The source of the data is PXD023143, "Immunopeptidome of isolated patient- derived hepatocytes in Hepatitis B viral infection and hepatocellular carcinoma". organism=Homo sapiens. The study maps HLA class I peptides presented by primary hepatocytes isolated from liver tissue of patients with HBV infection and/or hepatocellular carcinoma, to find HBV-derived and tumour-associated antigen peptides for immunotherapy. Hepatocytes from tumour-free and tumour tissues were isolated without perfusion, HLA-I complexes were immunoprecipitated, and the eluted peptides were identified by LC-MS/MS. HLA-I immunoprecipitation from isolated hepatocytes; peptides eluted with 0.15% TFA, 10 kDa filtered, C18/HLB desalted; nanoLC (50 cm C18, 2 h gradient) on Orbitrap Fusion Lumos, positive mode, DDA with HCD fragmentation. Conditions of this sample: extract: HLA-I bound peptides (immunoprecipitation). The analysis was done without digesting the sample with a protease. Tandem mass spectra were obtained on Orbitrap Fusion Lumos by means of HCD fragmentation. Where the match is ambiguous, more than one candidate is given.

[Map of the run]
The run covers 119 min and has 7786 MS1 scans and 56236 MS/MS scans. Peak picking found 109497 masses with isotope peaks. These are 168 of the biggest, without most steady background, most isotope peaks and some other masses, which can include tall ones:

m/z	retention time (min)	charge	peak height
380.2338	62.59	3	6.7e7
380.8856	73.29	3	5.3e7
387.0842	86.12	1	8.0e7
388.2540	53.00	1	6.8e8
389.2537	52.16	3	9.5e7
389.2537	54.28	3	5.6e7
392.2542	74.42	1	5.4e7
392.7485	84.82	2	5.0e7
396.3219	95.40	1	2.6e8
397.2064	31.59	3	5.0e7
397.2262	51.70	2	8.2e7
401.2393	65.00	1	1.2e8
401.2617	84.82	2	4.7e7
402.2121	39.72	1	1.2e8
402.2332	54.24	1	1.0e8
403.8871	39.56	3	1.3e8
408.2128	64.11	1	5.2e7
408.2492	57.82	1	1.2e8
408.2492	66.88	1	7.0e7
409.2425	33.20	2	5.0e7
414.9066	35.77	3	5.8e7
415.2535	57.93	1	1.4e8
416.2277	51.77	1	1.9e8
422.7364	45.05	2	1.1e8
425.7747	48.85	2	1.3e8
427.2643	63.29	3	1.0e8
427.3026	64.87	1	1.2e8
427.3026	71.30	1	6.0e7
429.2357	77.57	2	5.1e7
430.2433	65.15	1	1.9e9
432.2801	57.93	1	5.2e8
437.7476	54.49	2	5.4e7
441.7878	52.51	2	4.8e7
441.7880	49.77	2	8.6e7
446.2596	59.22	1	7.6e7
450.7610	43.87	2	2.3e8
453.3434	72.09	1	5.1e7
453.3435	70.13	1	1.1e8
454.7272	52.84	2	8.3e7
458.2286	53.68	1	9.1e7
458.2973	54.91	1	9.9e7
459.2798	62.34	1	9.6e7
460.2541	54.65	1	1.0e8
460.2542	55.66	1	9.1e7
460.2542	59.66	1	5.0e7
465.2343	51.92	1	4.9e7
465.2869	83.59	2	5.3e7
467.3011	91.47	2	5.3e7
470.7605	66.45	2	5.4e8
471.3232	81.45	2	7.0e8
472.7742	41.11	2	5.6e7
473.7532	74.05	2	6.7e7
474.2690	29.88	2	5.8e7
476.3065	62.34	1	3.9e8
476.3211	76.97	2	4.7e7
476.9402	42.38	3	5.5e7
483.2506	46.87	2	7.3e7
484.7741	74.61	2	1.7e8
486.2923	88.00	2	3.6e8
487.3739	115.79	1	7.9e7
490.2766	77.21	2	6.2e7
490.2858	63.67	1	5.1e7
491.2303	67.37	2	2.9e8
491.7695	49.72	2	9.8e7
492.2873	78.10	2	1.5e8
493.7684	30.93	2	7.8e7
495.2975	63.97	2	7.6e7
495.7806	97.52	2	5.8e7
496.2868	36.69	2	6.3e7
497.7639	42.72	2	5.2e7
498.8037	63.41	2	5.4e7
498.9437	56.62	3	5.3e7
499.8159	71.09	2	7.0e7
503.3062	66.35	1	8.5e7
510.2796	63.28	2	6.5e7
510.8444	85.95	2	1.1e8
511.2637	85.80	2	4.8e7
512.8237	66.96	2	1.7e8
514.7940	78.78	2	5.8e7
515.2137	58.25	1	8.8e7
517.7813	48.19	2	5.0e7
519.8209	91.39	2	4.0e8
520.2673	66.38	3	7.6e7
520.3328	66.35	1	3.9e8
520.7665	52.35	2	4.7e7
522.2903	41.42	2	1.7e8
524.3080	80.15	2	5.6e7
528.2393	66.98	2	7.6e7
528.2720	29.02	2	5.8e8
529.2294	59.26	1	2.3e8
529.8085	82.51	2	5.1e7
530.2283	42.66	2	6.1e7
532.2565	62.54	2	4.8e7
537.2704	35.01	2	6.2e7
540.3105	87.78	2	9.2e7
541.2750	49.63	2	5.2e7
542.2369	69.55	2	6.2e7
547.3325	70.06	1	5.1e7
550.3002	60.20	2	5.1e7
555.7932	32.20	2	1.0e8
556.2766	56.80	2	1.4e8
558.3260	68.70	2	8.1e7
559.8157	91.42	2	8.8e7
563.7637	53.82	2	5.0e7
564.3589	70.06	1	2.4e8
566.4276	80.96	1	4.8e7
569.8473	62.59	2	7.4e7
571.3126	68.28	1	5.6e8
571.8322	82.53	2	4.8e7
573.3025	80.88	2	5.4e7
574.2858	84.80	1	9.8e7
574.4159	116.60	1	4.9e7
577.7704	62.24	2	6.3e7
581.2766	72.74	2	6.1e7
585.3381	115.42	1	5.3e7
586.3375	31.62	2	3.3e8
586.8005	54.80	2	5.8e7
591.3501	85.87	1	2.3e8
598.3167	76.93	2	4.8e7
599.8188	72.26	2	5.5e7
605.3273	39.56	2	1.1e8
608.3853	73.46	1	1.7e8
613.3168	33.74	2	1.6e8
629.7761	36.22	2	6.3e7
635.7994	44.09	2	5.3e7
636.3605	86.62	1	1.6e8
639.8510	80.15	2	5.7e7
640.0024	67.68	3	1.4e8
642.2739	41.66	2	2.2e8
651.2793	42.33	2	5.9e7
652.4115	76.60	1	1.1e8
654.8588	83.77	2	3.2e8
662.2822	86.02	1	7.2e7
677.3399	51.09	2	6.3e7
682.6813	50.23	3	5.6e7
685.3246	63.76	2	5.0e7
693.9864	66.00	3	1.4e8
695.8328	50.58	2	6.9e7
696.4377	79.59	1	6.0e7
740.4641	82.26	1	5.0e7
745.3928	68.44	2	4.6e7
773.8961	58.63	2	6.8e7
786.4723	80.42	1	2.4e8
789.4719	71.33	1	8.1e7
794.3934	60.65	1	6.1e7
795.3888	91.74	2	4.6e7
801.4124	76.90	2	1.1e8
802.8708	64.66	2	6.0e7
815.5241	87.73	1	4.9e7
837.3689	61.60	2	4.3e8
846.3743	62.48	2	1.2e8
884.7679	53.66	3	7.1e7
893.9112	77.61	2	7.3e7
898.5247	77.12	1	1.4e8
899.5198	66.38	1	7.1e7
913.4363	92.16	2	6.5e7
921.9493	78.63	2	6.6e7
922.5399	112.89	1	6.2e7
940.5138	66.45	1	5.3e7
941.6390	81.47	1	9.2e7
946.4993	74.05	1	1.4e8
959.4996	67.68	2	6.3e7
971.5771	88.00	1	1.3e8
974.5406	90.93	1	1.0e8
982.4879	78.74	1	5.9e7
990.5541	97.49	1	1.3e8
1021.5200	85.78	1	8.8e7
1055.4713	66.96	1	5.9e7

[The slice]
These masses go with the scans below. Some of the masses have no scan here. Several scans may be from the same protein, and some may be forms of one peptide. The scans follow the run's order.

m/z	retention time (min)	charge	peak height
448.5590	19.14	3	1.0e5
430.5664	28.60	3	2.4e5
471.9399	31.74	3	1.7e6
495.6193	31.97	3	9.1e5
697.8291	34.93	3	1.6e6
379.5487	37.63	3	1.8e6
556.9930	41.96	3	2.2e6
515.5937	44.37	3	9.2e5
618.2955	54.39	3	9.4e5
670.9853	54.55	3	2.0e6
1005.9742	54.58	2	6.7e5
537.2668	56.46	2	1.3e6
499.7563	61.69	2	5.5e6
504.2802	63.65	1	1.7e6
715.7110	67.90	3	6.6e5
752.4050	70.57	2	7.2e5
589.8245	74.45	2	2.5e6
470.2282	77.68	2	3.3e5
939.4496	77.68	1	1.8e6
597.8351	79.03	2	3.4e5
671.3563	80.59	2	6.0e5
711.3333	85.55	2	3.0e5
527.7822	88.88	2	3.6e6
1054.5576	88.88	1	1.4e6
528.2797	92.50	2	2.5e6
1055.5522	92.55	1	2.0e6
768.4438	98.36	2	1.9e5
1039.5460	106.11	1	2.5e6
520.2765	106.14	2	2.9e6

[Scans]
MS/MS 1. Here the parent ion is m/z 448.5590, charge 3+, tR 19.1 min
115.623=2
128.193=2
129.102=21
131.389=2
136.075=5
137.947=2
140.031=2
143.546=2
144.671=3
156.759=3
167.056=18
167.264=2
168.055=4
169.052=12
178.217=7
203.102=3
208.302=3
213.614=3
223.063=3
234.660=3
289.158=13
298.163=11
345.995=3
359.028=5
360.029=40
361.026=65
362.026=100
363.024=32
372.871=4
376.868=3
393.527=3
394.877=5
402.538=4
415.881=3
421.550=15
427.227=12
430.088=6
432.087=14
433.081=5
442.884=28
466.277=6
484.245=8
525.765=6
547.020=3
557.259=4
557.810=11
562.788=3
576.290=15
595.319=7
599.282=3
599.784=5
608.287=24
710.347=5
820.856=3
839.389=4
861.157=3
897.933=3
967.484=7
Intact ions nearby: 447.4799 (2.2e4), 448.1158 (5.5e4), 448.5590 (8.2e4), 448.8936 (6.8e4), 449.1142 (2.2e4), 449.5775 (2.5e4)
Peak assignments: 466.28 y3 +KRY, 595.32 y4 +E, 298.16 y4^2+, 710.35 y5 +D, 839.39 y6 +E, 967.48 y7 +K, 484.25 y7^2+, 608.29 y9^2+ +TM(ox), 289.16 y4-18^2+, 576.29 y9-64^2+, 599.28 y9-18^2+, 427.23 parent-64^3+, 442.88 parent-17^3+, 136.08 imm Y
Leading candidate: KTM(ox)KEDEKRY
Reliability: very strong
From: Apoptosis-inducing factor 1, mitochondrial (AIFM1, O95831)

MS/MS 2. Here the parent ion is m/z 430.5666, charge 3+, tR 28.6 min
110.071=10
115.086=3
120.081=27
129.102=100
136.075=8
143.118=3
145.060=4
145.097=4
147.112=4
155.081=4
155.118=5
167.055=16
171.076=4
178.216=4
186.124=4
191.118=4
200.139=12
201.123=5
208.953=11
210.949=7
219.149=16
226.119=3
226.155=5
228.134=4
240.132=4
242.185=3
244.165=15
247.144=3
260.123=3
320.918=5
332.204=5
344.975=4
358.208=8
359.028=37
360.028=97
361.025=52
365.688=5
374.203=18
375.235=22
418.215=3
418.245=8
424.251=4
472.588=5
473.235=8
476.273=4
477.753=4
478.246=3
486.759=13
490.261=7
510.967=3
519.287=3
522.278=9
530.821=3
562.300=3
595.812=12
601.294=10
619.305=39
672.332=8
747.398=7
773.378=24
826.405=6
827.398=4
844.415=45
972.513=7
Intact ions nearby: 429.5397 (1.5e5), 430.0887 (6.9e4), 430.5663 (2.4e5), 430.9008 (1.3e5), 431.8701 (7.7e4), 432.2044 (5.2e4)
Peak assignments: 147.11 y1 +K, 244.17 y2 +P, 358.21 y3 +N, 473.24 y4 +D, 601.29 y5 +Q, 672.33 y6 +A, 773.38 y7 +T, 844.42 y8 +A, 972.51 y9 +K, 486.76 y9^2+, 522.28 y10^2+ +A, 595.81 y11^2+ +F, 247.14 b2 +VF, 129.10 y1-18, 226.16 y2-18, 826.41 y8-18, 477.75 y9-18^2+, 478.25 y9-17^2+, 219.15 a2, 418.25 int(FAKA), 120.08 imm F
Leading candidate: VFAKATAQDNPK
Reliability: very strong
From: Apoptosis-inducing factor 1, mitochondrial (AIFM1, O95831)

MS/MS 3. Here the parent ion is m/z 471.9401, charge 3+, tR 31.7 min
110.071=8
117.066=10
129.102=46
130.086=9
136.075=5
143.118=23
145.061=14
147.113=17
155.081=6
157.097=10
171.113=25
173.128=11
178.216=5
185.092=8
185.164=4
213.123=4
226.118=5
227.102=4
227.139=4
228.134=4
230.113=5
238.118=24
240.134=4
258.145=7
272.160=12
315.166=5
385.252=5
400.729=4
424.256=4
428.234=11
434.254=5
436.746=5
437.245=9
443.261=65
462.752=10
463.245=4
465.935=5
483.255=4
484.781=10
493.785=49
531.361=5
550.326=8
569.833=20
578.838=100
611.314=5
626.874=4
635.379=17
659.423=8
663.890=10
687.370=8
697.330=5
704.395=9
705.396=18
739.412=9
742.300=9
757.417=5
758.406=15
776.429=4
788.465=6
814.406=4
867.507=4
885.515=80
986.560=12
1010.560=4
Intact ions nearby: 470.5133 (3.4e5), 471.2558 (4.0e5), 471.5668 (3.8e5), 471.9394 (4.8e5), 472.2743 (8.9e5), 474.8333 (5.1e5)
Peak assignments: 147.11 y1 +K, 531.36 y4 +KQK, 659.42 y5 +Q, 788.47 y6 +E, 885.52 y7 +P, 443.26 y7^2+, 986.56 y8 +T, 493.79 y8^2+, 550.33 y9^2+ +L, 578.84 y10^2+ +G, 635.38 y11^2+ +L, 663.89 y12^2+ +G, 145.06 b2 +SG, 258.15 b3 +L, 315.17 b4 +G, 129.10 y1-18, 130.09 y1-17, 867.51 y7-18, 434.25 y7-18^2+, 484.78 y8-18^2+, 569.83 y10-18^2+, 240.13 b3-18, 117.07 a2, 465.94 parent-18^3+, 143.12 int(GL-28), 171.11 int(GL), 227.10 int(PE), 228.13 int(GLG), 272.16 int(GLT), 483.26 int(PEQK), 611.31 int(PEQKQ), 739.41 int(PEQKQK)
Leading candidate: SGLGLTPEQKQKK
Reliability: very strong
From: Apoptosis-inducing factor 1, mitochondrial (AIFM1, O95831)

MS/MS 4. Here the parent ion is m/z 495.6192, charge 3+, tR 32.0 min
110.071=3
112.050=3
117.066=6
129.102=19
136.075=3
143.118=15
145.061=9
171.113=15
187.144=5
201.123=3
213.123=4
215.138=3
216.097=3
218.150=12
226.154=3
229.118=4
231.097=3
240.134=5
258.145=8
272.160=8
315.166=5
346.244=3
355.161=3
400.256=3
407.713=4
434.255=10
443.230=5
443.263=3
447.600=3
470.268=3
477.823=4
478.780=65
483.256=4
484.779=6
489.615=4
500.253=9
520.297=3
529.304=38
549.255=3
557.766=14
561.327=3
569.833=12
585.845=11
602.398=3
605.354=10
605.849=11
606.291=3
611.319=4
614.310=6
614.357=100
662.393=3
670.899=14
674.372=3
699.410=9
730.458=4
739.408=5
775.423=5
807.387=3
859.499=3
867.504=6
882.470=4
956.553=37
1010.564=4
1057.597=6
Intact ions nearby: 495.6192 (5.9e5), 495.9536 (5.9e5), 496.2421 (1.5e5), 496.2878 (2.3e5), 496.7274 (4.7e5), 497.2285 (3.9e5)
Relative to scan 3, this peptide measures about 71.04 Da heavier. Recurring here: scan 3's b2, b3 and b4. Moved by the same mass: scan 3's y1 to 218.15 (y2 here), y4 to 602.40 (y5 here), y5 to 730.46 (y6 here), y6 to 859.50 (y7 here), y7 to 956.55 (y8 here).
Peak assignments: 218.15 y2 +KA, 346.24 y3 +K, 602.40 y5 +KQ, 730.46 y6 +Q, 859.50 y7 +E, 956.55 y8 +P, 478.78 y8^2+, 1057.60 y9 +T, 585.85 y10^2+ +L, 614.36 y11^2+ +G, 670.90 y12^2+ +L, 447.60 y12^3+, 699.41 y13^2+ +G, 145.06 b2 +SG, 258.15 b3 +L, 315.17 b4 +G, 529.30 b6 +LT, 201.12 y2-17, 470.27 y8-17^2+, 520.30 y9-18^2+, 605.35 y11-18^2+, 605.85 y11-17^2+, 240.13 b3-18, 117.07 a2, 489.62 parent-18^3+, 143.12 int(GL-28), 171.11 int(GL), 187.14 int(LT-28), 215.14 int(LT), 272.16 int(GLT), 355.16 int(PEQ), 483.26 int(PEQK), 611.32 int(PEQKQ), 739.41 int(PEQKQK)
Leading candidate: SGLGLTPEQKQKKA
Reliability: very strong
From: Apoptosis-inducing factor 1, mitochondrial (AIFM1, O95831)

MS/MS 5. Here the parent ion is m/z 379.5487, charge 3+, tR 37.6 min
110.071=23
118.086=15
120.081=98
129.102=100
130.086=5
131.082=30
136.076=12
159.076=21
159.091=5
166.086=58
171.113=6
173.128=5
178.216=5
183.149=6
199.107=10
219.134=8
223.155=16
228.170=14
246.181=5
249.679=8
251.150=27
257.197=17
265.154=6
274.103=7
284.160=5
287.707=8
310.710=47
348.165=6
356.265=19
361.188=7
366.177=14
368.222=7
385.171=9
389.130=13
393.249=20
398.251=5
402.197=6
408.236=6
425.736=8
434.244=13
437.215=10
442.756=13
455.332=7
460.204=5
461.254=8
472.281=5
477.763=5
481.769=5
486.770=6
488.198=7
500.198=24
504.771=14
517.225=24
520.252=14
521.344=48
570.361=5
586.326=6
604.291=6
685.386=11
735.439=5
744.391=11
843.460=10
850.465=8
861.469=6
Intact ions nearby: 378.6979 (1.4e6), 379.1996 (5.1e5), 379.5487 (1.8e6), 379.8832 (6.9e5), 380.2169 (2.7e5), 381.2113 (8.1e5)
Peak assignments: 166.09 y1 +F, 265.15 y2 +V, 393.25 y3 +K, 521.34 y4 +K, 310.71 y5^2+ +V, 735.44 y6 +D, 368.22 y6^2+, 850.47 y7 +D, 425.74 y7^2+, 284.16 y7^3+, 461.25 y8^2+ +A, 504.77 y9^2+ +S, 402.20 b4, 517.23 b5 +D, 744.39 b7 +VK, 199.11 b2-17, 385.17 b4-17, 500.20 b5-17, 477.76 b9-17^2+, 131.08 int(SA-28), 159.08 int(SA), 228.17 int(VK), 257.20 int(KK), 274.10 int(SAD), 356.27 int(VKK), 389.13 int(SADD), 455.33 int(VKKV), 120.08 imm F
Leading candidate: KSADDVKKVF
Reliability: very strong
From: Parvalbumin alpha (PVALB, P20472)

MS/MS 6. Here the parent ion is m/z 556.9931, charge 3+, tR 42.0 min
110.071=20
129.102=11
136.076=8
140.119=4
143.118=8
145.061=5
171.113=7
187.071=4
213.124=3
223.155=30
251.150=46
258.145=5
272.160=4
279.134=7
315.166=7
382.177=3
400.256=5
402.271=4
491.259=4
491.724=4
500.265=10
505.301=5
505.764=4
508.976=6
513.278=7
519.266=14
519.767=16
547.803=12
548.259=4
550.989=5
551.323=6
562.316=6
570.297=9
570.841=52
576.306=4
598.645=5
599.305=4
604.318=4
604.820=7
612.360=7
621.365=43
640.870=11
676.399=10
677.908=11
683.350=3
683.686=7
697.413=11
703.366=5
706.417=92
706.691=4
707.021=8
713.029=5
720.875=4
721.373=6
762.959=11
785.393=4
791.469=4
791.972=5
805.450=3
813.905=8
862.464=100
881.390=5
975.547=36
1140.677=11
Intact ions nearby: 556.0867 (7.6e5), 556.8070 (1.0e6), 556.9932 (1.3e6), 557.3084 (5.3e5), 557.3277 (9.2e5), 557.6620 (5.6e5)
Compared with scan 4, this peptide measures about 184.12 Da heavier. Shared peaks include scan 4's b2, b3 and b4. Shifted by that mass, divided by the ion's charge: scan 4's y2 to 402.27 (y4 here), y8 to 1140.68 (y10 here), y8^2+ to 570.84 (y10^2+ here), y10^2+ to 677.91 (y12^2+ here), y11^2+ to 706.42 (y13^2+ here).
Peak assignments: 402.27 y4, 1140.68 y10, 570.84 y10^2+, 621.37 y11^2+ +T, 677.91 y12^2+ +L, 706.42 y13^2+ +G, 762.96 y14^2+ +L, 508.98 y14^3+, 791.47 y15^2+ +G, 145.06 b2 +SG, 258.15 b3 +L, 315.17 b4 +G, 612.36 y11-18^2+, 697.41 y13-18^2+, 550.99 parent-18^3+, 551.32 parent-17^3+, 272.16 int(GLT), 791.97 y15^2+ M+1
Leading candidate: SGLGLTPEQKQKKAAL
Reliability: very strong
From: Apoptosis-inducing factor 1, mitochondrial (AIFM1, O95831)

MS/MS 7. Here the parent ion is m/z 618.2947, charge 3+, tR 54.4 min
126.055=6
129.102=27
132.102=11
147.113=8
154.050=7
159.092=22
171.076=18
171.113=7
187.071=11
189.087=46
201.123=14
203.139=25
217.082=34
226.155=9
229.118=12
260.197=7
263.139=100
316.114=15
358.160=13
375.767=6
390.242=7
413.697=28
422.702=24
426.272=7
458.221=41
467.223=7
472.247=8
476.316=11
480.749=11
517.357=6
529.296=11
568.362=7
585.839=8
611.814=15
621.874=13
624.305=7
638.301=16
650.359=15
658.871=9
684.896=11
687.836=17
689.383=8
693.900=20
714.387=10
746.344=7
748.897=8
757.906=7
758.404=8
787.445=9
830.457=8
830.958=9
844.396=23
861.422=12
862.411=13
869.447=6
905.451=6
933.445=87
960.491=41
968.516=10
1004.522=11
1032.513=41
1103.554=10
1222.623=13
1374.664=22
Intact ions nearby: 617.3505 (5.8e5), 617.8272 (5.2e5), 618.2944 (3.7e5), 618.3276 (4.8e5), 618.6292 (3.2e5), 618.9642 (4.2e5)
Peak assignments: 263.14 y2 +PF, 1222.62 y11, 611.81 y11^2+, 217.08 b2 +SE, 746.34 b14^2+, 844.40 b16^2+ +VP, 189.09 a2, 316.11 int(EGE), 358.16 int(EEV)
Leading candidate: SEGEEVPQDKAPSHVPF
Reliability: strong
From: Apoptosis-inducing factor 1, mitochondrial (AIFM1, O95831)

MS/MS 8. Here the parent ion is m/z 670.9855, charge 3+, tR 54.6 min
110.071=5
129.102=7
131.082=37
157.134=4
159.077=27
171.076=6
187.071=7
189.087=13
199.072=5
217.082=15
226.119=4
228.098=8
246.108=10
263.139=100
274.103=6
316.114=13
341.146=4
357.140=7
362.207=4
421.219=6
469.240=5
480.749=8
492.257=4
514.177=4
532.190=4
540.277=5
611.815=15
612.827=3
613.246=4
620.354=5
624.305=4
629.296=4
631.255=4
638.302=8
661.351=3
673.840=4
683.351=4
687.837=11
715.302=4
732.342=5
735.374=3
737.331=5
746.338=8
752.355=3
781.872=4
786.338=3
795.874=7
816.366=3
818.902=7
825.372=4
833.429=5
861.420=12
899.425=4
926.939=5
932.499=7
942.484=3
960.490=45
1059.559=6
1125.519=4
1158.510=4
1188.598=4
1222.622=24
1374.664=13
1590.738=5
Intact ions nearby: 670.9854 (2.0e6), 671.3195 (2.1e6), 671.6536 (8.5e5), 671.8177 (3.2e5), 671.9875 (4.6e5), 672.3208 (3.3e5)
Compared with scan 7, the neutral mass is about 158.07 Da heavier. The peaks in common include that scan's y2, y11 and y11^2+. Shifted by that mass, divided by the ion's charge: that scan's b14^2+ to 825.37 (b16^2+ here).
Peak assignments: 263.14 y2 +PF, 362.21 y3 +V, 683.35 y6 +PSH, 1222.62 y11, 611.82 y11^2+, 661.35 y12^2+ +V, 818.90 y15^2+ +GEE, 926.94 y17^2+ +SE, 159.08 b2 +SA, 246.11 b3 +S, 825.37 b16^2+, 781.87 y14-17^2+, 228.10 b3-18, 357.14 b4-18, 816.37 b16-18^2+, 131.08 a2, 187.07 int(EG), 189.09 int(SE-28), 199.07 int(SE-18), 217.08 int(SE), 226.12 int(PQ), 274.10 int(SEG), 316.11 int(EGE), 341.15 int(PQD), 421.22 int(PSHV), 469.24 int(PQDK), 540.28 int(PQDKA), 110.07 imm H
Leading candidate: SASEGEEVPQDKAPSHVPF
Reliability: strong
From: Apoptosis-inducing factor 1, mitochondrial (AIFM1, O95831)
Probable second peptide in the scan: LAGEYDHLPEQA, charge 2, m/z 671.82; its peaks: 786.34 b7, 899.43 b8, 1125.52 b10, 1158.51 y10

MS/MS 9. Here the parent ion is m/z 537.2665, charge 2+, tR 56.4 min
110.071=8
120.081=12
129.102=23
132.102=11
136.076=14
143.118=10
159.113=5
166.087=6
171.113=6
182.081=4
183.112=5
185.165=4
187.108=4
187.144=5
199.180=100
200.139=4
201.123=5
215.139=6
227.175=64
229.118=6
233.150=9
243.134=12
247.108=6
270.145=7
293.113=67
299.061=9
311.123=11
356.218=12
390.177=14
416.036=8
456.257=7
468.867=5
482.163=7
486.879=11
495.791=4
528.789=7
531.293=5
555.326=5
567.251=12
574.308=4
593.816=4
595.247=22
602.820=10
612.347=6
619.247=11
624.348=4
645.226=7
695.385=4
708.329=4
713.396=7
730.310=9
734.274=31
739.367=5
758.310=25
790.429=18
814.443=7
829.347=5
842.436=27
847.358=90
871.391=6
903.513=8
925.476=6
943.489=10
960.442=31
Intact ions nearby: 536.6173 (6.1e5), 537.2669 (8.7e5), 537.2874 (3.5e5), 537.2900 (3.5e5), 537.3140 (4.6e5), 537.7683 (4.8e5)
Peak assignments: 390.18 y3 +HYA, 619.25 y5 +ND, 734.27 y6 +D, 847.36 y7 +L, 960.44 y8 +L, 227.18 b2 +IL, 829.35 y7-18, 199.18 a2, 201.12 int(LD-28), 229.12 int(LD), 482.16 int(DNDH), 110.07 imm H, 136.08 imm Y
Leading candidate: ILLDNDHYA
Reliability: very strong
From: Lon protease homolog 2, peroxisomal (LONP2, Q86WA8)

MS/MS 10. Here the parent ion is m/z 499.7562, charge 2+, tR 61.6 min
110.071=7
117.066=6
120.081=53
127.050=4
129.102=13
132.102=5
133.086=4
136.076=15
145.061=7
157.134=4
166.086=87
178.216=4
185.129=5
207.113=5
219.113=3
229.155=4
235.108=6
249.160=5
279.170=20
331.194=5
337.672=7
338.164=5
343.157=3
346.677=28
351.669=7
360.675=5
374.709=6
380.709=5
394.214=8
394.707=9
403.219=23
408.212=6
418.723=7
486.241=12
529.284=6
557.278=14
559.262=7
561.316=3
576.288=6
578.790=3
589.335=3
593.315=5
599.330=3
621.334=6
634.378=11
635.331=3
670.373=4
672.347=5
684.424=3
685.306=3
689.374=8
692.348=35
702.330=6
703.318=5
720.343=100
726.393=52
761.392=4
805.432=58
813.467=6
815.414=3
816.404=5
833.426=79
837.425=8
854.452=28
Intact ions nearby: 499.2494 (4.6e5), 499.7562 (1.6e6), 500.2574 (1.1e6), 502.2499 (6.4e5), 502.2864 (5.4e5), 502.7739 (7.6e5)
Peak assignments: 166.09 y1 +F, 279.17 y2 +L, 726.39 y6, 854.45 y7 +Q, 145.06 b2 +GS, 486.24 b5 +QGR, 557.28 b6 +A, 720.34 b7 +Y, 360.68 b7^2+, 833.43 b8 +L, 837.43 y7-17, 127.05 b2-18, 702.33 b7-18, 703.32 b7-17, 351.67 b7-18^2+, 815.41 b8-18, 816.40 b8-17, 408.21 b8-18^2+, 117.07 a2, 529.28 a6, 692.35 a7, 805.43 a8, 207.11 int(AY-28), 235.11 int(AY), 120.08 imm F, 136.08 imm Y
Leading candidate: GSQGRAYLF
Reliability: very strong
From: Protein yippee-like 2 (YPEL2, Q96QA6) (or a close relative)

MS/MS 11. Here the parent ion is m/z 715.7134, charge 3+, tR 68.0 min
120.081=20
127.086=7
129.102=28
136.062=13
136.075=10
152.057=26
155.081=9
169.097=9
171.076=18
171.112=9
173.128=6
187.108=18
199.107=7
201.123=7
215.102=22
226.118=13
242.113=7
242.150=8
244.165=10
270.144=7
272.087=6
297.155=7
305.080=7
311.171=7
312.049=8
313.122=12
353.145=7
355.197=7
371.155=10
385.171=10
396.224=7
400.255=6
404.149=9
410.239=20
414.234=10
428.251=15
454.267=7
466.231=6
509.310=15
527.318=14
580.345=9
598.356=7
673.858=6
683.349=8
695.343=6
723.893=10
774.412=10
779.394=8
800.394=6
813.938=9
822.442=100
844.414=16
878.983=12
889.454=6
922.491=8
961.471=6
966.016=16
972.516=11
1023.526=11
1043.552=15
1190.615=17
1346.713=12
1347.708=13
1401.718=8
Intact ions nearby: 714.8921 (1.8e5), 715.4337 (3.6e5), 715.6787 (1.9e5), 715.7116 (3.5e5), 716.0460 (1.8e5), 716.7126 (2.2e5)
Compared with scan 2, the neutral mass is about 855.44 Da heavier. Recurring here: scan 2's y2, y8 and y9. Shifted by that mass, divided by the ion's charge: scan 2's y11^2+ to 1023.53 (y20^2+ here).
Peak assignments: 244.17 y2 +PK, 844.41 y8, 972.52 y9 +K, 1043.55 y10 +A, 1190.62 y11 +F, 1346.71 y13 +GV, 673.86 y13^2+, 822.44 y16^2+ +PTV, 878.98 y17^2+ +L, 922.49 y18^2+ +S, 966.02 y19^2+ +S, 1023.53 y20^2+ +D, 215.10 b2 +VD, 129.10 y1-18, 813.94 y16-17^2+, 371.16 b4-18, 187.11 a2, 171.11 int(PT-28), 173.13 int(SL-28), 199.11 int(PT), 201.12 int(SL), 355.20 int(PTVG), 454.27 int(PTVGV), 120.08 imm F, 1347.71 y13 M+1
Leading candidate: VDSSLPTVGVFAKATAQDNPK
Reliability: very strong
From: Apoptosis-inducing factor 1, mitochondrial (AIFM1, O95831)

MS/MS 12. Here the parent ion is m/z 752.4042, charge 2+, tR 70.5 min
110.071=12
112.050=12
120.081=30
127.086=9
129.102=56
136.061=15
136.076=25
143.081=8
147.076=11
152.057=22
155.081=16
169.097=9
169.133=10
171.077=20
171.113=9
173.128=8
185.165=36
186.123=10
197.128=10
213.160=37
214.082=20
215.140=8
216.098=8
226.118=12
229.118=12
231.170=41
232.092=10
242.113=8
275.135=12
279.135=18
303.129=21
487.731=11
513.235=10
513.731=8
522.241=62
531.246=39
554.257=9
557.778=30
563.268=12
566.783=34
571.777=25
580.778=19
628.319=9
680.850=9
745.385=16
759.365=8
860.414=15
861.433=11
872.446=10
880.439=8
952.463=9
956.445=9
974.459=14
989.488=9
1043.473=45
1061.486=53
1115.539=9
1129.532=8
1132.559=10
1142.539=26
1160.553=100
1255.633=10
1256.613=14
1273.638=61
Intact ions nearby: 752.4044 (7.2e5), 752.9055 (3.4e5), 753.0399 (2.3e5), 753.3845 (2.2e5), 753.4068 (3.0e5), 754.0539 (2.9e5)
Peak assignments: 231.17 y2 +VL, 232.09 b3 +SSG, 303.13 b4 +A, 745.39 b9, 860.41 b10 +D, 974.46 b11 +N, 487.73 b11^2+, 1061.49 b12 +S, 531.25 b12^2+, 1160.55 b13 +V, 580.78 b13^2+, 1273.64 b14 +L, 213.16 y2-18, 214.08 b3-18, 956.45 b11-18, 1043.47 b12-18, 522.24 b12-18^2+, 1142.54 b13-18, 571.78 b13-18^2+, 1255.63 b14-18, 1256.61 b14-17, 628.32 b14-18^2+, 147.08 a2, 275.14 a4, 1132.56 a13, 186.12 int(GK), 216.10 int(SGA), 229.12 int(ID)
Leading candidate: SSGASGGKIDNSVLVL
Reliability: very strong
From: Apoptosis-inducing factor 1, mitochondrial (AIFM1, O95831)

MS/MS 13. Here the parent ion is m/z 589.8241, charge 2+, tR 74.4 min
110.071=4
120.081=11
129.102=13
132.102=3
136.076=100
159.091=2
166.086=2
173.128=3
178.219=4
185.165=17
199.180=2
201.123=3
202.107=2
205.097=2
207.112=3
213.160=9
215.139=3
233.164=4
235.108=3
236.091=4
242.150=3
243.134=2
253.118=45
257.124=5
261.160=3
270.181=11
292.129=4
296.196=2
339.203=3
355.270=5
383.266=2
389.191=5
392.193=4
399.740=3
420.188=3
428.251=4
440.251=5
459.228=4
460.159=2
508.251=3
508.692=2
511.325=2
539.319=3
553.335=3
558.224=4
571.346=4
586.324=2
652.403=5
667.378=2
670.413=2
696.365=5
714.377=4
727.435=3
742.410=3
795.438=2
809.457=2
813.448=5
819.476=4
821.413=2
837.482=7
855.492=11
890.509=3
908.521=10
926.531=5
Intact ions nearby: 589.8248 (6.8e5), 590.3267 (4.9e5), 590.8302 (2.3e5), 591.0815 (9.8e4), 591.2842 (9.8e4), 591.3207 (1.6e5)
Peak assignments: 253.12 y2 +YA, 213.16 b2 +IV, 270.18 b3 +G, 383.27 b4 +L, 571.35 b6 +ST, 670.41 b7 +V, 727.44 b8 +G, 855.49 b10 +AG, 926.53 b11 +A, 235.11 y2-18, 553.34 b6-18, 652.40 b7-18, 837.48 b10-18, 908.52 b11-18, 185.17 a2, 355.27 a4, 173.13 int(LS-28), 201.12 int(LS), 257.12 int(GAGA), 292.13 int(GAY), 136.08 imm Y
Leading candidate: IVGLSTVGAGAYA
Reliability: very strong
From: Apoptosis-inducing factor 1, mitochondrial (AIFM1, O95831)

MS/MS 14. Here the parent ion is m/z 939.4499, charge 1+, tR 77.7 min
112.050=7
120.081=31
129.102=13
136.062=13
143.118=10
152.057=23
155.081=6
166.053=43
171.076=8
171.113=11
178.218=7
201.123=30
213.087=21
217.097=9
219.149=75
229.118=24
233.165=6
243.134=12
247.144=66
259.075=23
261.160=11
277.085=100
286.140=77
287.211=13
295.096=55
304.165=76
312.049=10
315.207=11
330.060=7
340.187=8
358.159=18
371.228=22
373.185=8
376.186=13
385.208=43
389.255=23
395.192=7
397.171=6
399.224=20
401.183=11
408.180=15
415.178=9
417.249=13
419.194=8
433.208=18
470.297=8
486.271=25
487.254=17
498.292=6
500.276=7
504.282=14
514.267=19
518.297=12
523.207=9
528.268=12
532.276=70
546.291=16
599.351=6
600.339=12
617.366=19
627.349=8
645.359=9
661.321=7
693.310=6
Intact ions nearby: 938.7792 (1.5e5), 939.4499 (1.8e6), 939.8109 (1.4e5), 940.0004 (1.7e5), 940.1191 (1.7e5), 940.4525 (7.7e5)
Peak assignments: 166.05 y1 +M(ox), 295.10 y2 +E, 408.18 y3 +I, 523.21 y4 +D, 693.31 y6 +GL, 247.14 b2 +FV, 304.17 b3 +G, 417.25 b4 +L, 532.28 b5 +D, 645.36 b6 +I, 277.09 y2-18, 514.27 b5-18, 627.35 b6-18, 219.15 a2, 389.26 a4, 504.28 a5, 617.37 a6, 286.14 int(GLD), 358.16 int(DIE), 385.21 int(VGLD), 399.22 int(GLDI), 120.08 imm F
Leading candidate: FVGLDIEM(ox)
Reliability: very strong
From: Aspartate--tRNA ligase, cytoplasmic (DARS1, P14868)

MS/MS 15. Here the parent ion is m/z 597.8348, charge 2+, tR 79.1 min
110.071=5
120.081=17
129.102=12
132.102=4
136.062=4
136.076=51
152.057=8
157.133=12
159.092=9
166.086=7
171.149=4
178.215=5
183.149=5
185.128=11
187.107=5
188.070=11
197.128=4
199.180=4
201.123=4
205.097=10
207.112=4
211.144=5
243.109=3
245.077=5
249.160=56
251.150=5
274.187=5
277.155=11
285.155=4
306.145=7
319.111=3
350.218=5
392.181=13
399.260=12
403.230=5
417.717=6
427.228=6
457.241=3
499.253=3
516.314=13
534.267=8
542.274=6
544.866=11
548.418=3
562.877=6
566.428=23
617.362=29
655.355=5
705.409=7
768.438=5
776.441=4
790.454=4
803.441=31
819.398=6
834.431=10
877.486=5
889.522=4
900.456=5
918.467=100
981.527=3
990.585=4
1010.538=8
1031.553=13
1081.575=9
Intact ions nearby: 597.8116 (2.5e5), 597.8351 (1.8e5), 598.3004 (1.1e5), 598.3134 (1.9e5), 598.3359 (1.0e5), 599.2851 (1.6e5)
Peak assignments: 205.10 y1 +W, 306.15 y2 +T, 542.27 y4 +HV, 655.36 y5 +L, 768.44 y6 +I, 1010.54 y8 +NQ, 1081.58 y9 +A, 185.13 b2 +IA, 427.23 b4 +NQ, 790.45 b7 +ILH, 889.52 b8 +V, 157.13 a2, 110.07 imm H, 159.09 imm W
Leading candidate: IANQILHVTW
Reliability: very strong
From: Gamma-tubulin complex component 6 (TUBGCP6, Q96RT7)

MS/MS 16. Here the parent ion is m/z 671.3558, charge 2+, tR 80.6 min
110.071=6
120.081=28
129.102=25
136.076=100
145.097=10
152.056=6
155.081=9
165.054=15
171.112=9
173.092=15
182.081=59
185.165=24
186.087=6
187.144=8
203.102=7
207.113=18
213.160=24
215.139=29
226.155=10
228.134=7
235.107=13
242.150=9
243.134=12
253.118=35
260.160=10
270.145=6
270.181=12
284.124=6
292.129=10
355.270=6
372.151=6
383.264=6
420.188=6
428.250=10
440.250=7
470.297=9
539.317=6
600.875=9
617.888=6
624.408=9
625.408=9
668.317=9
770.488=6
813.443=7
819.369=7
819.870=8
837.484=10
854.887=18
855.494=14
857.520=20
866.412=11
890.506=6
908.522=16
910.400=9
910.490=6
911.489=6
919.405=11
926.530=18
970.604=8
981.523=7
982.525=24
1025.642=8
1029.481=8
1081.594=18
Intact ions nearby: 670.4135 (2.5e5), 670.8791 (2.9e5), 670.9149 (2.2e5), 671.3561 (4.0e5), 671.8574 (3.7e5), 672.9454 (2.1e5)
Compared with scan 13, this peptide measures about 163.06 Da heavier. The peaks in common include scan 13's b2, b3, b4, b10 and b11.
Peak assignments: 182.08 y1 +Y, 253.12 y2 +A, 213.16 b2 +IV, 270.18 b3 +G, 383.26 b4 +L, 470.30 b5 +S, 855.49 b10, 926.53 b11 +A, 235.11 y2-18, 837.48 b10-18, 908.52 b11-18, 185.17 a2, 355.27 a4, 186.09 int(GAG), 228.13 int(VGA), 292.13 int(GAY), 136.08 imm Y
Leading candidate: IVGLSTVGAGAYAY
Reliability: very strong
From: Apoptosis-inducing factor 1, mitochondrial (AIFM1, O95831)

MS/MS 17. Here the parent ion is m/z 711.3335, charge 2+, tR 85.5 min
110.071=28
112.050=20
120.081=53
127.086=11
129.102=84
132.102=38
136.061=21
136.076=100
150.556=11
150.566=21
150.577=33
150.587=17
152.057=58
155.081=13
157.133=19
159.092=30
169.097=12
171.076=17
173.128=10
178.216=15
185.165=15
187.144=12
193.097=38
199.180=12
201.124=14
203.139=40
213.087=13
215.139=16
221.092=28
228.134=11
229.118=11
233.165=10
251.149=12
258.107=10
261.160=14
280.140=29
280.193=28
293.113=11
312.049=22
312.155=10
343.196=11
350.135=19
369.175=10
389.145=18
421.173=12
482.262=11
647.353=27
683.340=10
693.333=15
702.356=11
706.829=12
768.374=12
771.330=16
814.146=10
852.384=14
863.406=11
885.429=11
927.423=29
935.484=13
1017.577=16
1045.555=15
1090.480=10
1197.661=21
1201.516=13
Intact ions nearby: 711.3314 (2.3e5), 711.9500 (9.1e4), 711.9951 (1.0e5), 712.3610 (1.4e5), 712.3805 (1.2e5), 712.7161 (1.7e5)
Peak assignments: 132.10 y1 +I, 203.14 y2 +A, 863.41 y8, 389.15 b3 +WSD, 771.33 b7, 927.42 b9 +VG, 1090.48 b10 +Y, 852.38 b8-18, 1201.52 b11-18, 312.16 int(PDV), 350.14 int(GYE), 369.18 int(GPDV), 421.17 int(GYEA), 136.08 imm Y, 159.09 imm W
Leading candidate: WSDLGPDVGYEAI
Reliability: very strong
From: Apoptosis-inducing factor 1, mitochondrial (AIFM1, O95831)

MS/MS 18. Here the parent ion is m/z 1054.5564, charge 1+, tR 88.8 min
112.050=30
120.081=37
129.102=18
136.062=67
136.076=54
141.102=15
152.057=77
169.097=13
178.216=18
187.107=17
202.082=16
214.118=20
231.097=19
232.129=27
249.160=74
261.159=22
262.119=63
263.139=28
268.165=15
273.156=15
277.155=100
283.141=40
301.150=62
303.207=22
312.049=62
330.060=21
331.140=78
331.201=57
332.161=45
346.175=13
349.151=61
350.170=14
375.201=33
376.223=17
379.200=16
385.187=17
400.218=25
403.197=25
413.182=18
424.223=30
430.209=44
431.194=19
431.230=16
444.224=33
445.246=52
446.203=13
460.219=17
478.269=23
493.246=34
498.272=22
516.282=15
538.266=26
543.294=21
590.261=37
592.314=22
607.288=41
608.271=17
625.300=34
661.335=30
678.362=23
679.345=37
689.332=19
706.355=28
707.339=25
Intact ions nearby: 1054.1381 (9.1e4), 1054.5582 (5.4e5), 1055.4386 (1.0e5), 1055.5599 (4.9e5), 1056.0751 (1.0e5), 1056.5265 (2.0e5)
Peak assignments: 232.13 y2 +NV, 331.20 y3 +V, 277.16 b2 +YL, 424.22 b3 +F, 538.27 b4 +N, 625.30 b5 +S, 214.12 y2-18, 607.29 b5-18, 608.27 b5-17, 706.36 b6-18, 707.34 b6-17, 249.16 a2, 283.14 int(NSV-18), 301.15 int(NSV), 331.14 int(FNS-18), 349.15 int(FNS), 375.20 int(LFN), 400.22 int(NSVV), 120.08 imm F, 136.08 imm Y
Leading candidate: YLFNSVVNV
Reliability: very strong
From: Protein yippee-like 2 (YPEL2, Q96QA6) (or a close relative)

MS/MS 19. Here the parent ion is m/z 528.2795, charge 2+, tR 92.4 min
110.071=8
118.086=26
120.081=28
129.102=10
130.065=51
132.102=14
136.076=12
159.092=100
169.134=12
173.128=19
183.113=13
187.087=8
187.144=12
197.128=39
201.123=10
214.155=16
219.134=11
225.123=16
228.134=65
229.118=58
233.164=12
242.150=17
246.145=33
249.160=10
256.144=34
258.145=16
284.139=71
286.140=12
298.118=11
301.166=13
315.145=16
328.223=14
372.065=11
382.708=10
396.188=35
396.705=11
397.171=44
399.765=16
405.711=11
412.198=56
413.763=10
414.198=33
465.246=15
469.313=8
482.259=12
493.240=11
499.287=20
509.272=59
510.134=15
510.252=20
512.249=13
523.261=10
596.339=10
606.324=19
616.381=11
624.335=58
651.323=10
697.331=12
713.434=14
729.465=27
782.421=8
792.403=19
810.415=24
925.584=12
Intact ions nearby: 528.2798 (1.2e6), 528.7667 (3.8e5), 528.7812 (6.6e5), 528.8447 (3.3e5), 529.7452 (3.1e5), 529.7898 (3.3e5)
Peak assignments: 118.09 y1 +V, 246.15 y2 +Q, 242.15 b2 +QL, 414.20 b4 +GD, 624.34 b6 +LP, 810.42 b7 +W, 228.13 y2-18, 229.12 y2-17, 512.25 y4-17, 225.12 b2-17, 396.19 b4-18, 397.17 b4-17, 509.27 b5-18, 510.25 b5-17, 606.32 b6-18, 792.40 b7-18, 214.16 a2, 596.34 a6, 782.42 a7, 256.14 int(PW-28), 284.14 int(PW), 286.14 int(LGD), 315.15 int(WQ), 412.20 int(PWQ), 159.09 imm W
Leading candidate: QLGDLPWQV
Reliability: very strong
From: Complement factor I (CFI, P05156)

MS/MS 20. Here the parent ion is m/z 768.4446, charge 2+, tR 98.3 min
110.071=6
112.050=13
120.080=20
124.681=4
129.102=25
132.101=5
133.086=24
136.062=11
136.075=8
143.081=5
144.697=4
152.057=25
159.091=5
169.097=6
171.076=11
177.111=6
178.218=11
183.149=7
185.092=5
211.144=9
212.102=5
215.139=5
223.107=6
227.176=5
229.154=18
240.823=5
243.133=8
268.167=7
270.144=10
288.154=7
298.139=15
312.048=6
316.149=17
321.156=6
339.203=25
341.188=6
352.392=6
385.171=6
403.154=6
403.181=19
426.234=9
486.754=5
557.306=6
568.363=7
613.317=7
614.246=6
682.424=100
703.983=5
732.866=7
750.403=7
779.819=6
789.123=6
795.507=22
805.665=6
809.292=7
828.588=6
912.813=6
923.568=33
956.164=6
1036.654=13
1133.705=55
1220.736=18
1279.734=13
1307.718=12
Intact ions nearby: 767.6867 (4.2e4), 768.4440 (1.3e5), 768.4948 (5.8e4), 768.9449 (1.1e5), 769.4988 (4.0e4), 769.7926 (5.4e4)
Peak assignments: 132.10 y1 +L, 229.15 y2 +P, 682.42 y6, 795.51 y7 +I, 923.57 y8 +Q, 1036.65 y9 +I, 1133.71 y10 +P, 1220.74 y11 +S, 316.15 b3 +(ac)-SSV, 403.18 b4 +S, 613.32 b6 +PI, 1307.72 b12, 211.14 y2-18, 298.14 b3-18, 385.17 b4-18, 288.15 a3, 1279.73 a12, 185.09 int(SP), 339.20 int(PIQ), 426.23 int(SPIQ)
Leading candidate: (ac)-SSVSPIQIPSRLPL
Reliability: very strong
From: Lon protease homolog 2, peroxisomal (LONP2, Q86WA8)

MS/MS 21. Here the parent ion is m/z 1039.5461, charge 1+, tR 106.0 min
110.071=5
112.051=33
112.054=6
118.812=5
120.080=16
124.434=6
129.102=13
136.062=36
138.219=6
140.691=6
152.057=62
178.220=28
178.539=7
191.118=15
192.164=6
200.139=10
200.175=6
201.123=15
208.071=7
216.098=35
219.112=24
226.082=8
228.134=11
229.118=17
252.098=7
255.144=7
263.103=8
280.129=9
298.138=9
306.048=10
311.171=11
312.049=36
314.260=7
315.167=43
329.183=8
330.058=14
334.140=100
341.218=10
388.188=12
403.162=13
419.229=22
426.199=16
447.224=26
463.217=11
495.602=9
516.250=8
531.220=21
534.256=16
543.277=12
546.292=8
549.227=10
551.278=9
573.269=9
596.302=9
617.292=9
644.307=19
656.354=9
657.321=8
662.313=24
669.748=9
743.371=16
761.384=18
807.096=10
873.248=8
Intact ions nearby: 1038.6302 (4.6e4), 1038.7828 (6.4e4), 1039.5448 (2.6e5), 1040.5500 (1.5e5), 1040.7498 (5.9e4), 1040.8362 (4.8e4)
Peak assignments: 219.11 b2 +AF, 334.14 b3 +D, 447.22 b4 +L, 534.26 b5 +S, 662.31 b6 +Q, 761.38 b7 +V, 516.25 b5-18, 644.31 b6-18, 743.37 b7-18, 191.12 a2, 419.23 a4, 311.17 int(LSQ-18), 315.17 int(SQV), 329.18 int(LSQ), 341.22 int(QVL), 463.22 int(FDLS), 120.08 imm F
Leading candidate: AFDLSQVLF
Reliability: very strong
From: Lon protease homolog 2, peroxisomal (LONP2, Q86WA8)

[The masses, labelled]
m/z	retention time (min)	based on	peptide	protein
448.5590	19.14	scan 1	KTM(ox)KEDEKRY	AIFM1
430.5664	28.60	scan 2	VFAKATAQDNPK	AIFM1
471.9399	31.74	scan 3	SGLGLTPEQKQKK	AIFM1
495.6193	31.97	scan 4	SGLGLTPEQKQKKA	AIFM1
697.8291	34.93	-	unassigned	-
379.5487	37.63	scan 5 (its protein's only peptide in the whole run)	KSADDVKKVF	PVALB (rests on one peptide)
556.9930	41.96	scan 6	SGLGLTPEQKQKKAAL	AIFM1
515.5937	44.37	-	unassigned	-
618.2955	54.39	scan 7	SEGEEVPQDKAPSHVPF	AIFM1
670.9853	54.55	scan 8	SASEGEEVPQDKAPSHVPF	AIFM1
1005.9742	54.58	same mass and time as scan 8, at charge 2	SASEGEEVPQDKAPSHVPF	AIFM1
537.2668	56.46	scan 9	ILLDNDHYA	LONP2
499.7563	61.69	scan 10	GSQGRAYLF	YPEL2 (or a close relative)
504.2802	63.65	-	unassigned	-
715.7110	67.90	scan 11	VDSSLPTVGVFAKATAQDNPK	AIFM1
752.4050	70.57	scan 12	SSGASGGKIDNSVLVL	AIFM1
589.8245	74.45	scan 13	IVGLSTVGAGAYA	AIFM1
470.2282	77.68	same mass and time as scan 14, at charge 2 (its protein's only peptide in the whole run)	FVGLDIEM(ox)	DARS1 (rests on one peptide)
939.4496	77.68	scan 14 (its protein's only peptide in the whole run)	FVGLDIEM(ox)	DARS1 (rests on one peptide)
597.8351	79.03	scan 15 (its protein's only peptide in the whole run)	IANQILHVTW	TUBGCP6 (rests on one peptide)
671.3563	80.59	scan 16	IVGLSTVGAGAYAY	AIFM1
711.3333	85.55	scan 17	WSDLGPDVGYEAI	AIFM1
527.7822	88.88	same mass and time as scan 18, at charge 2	YLFNSVVNV	YPEL2 (or a close relative)
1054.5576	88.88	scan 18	YLFNSVVNV	YPEL2 (or a close relative)
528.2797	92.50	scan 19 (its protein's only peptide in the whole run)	QLGDLPWQV	CFI (rests on one peptide)
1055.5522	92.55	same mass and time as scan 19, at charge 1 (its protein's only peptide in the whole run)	QLGDLPWQV	CFI (rests on one peptide)
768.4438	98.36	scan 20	(ac)-SSVSPIQIPSRLPL	LONP2
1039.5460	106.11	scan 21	AFDLSQVLF	LONP2
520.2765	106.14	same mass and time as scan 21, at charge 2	AFDLSQVLF	LONP2

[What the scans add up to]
- Scans 1, 2, 3, 4, 6, 7, 8, 11, 12, 13, 16 and 17: 12 peptides of Apoptosis-inducing factor 1, mitochondrial (AIFM1, O95831). These scans cover residues 56-95, 100-134, 483-495 and 498-518 of its 613 residues.
- Scans 9, 20 and 21: 3 peptides of Lon protease homolog 2, peroxisomal (LONP2, Q86WA8). These scans cover residues 2-15, 337-345 and 479-487 of its 852 residues.
- Scans 10 and 18: 2 peptides of Protein yippee-like 2 (YPEL2, Q96QA6). These scans cover residues 43-57 of its 119 residues. Each could also come from a close relative.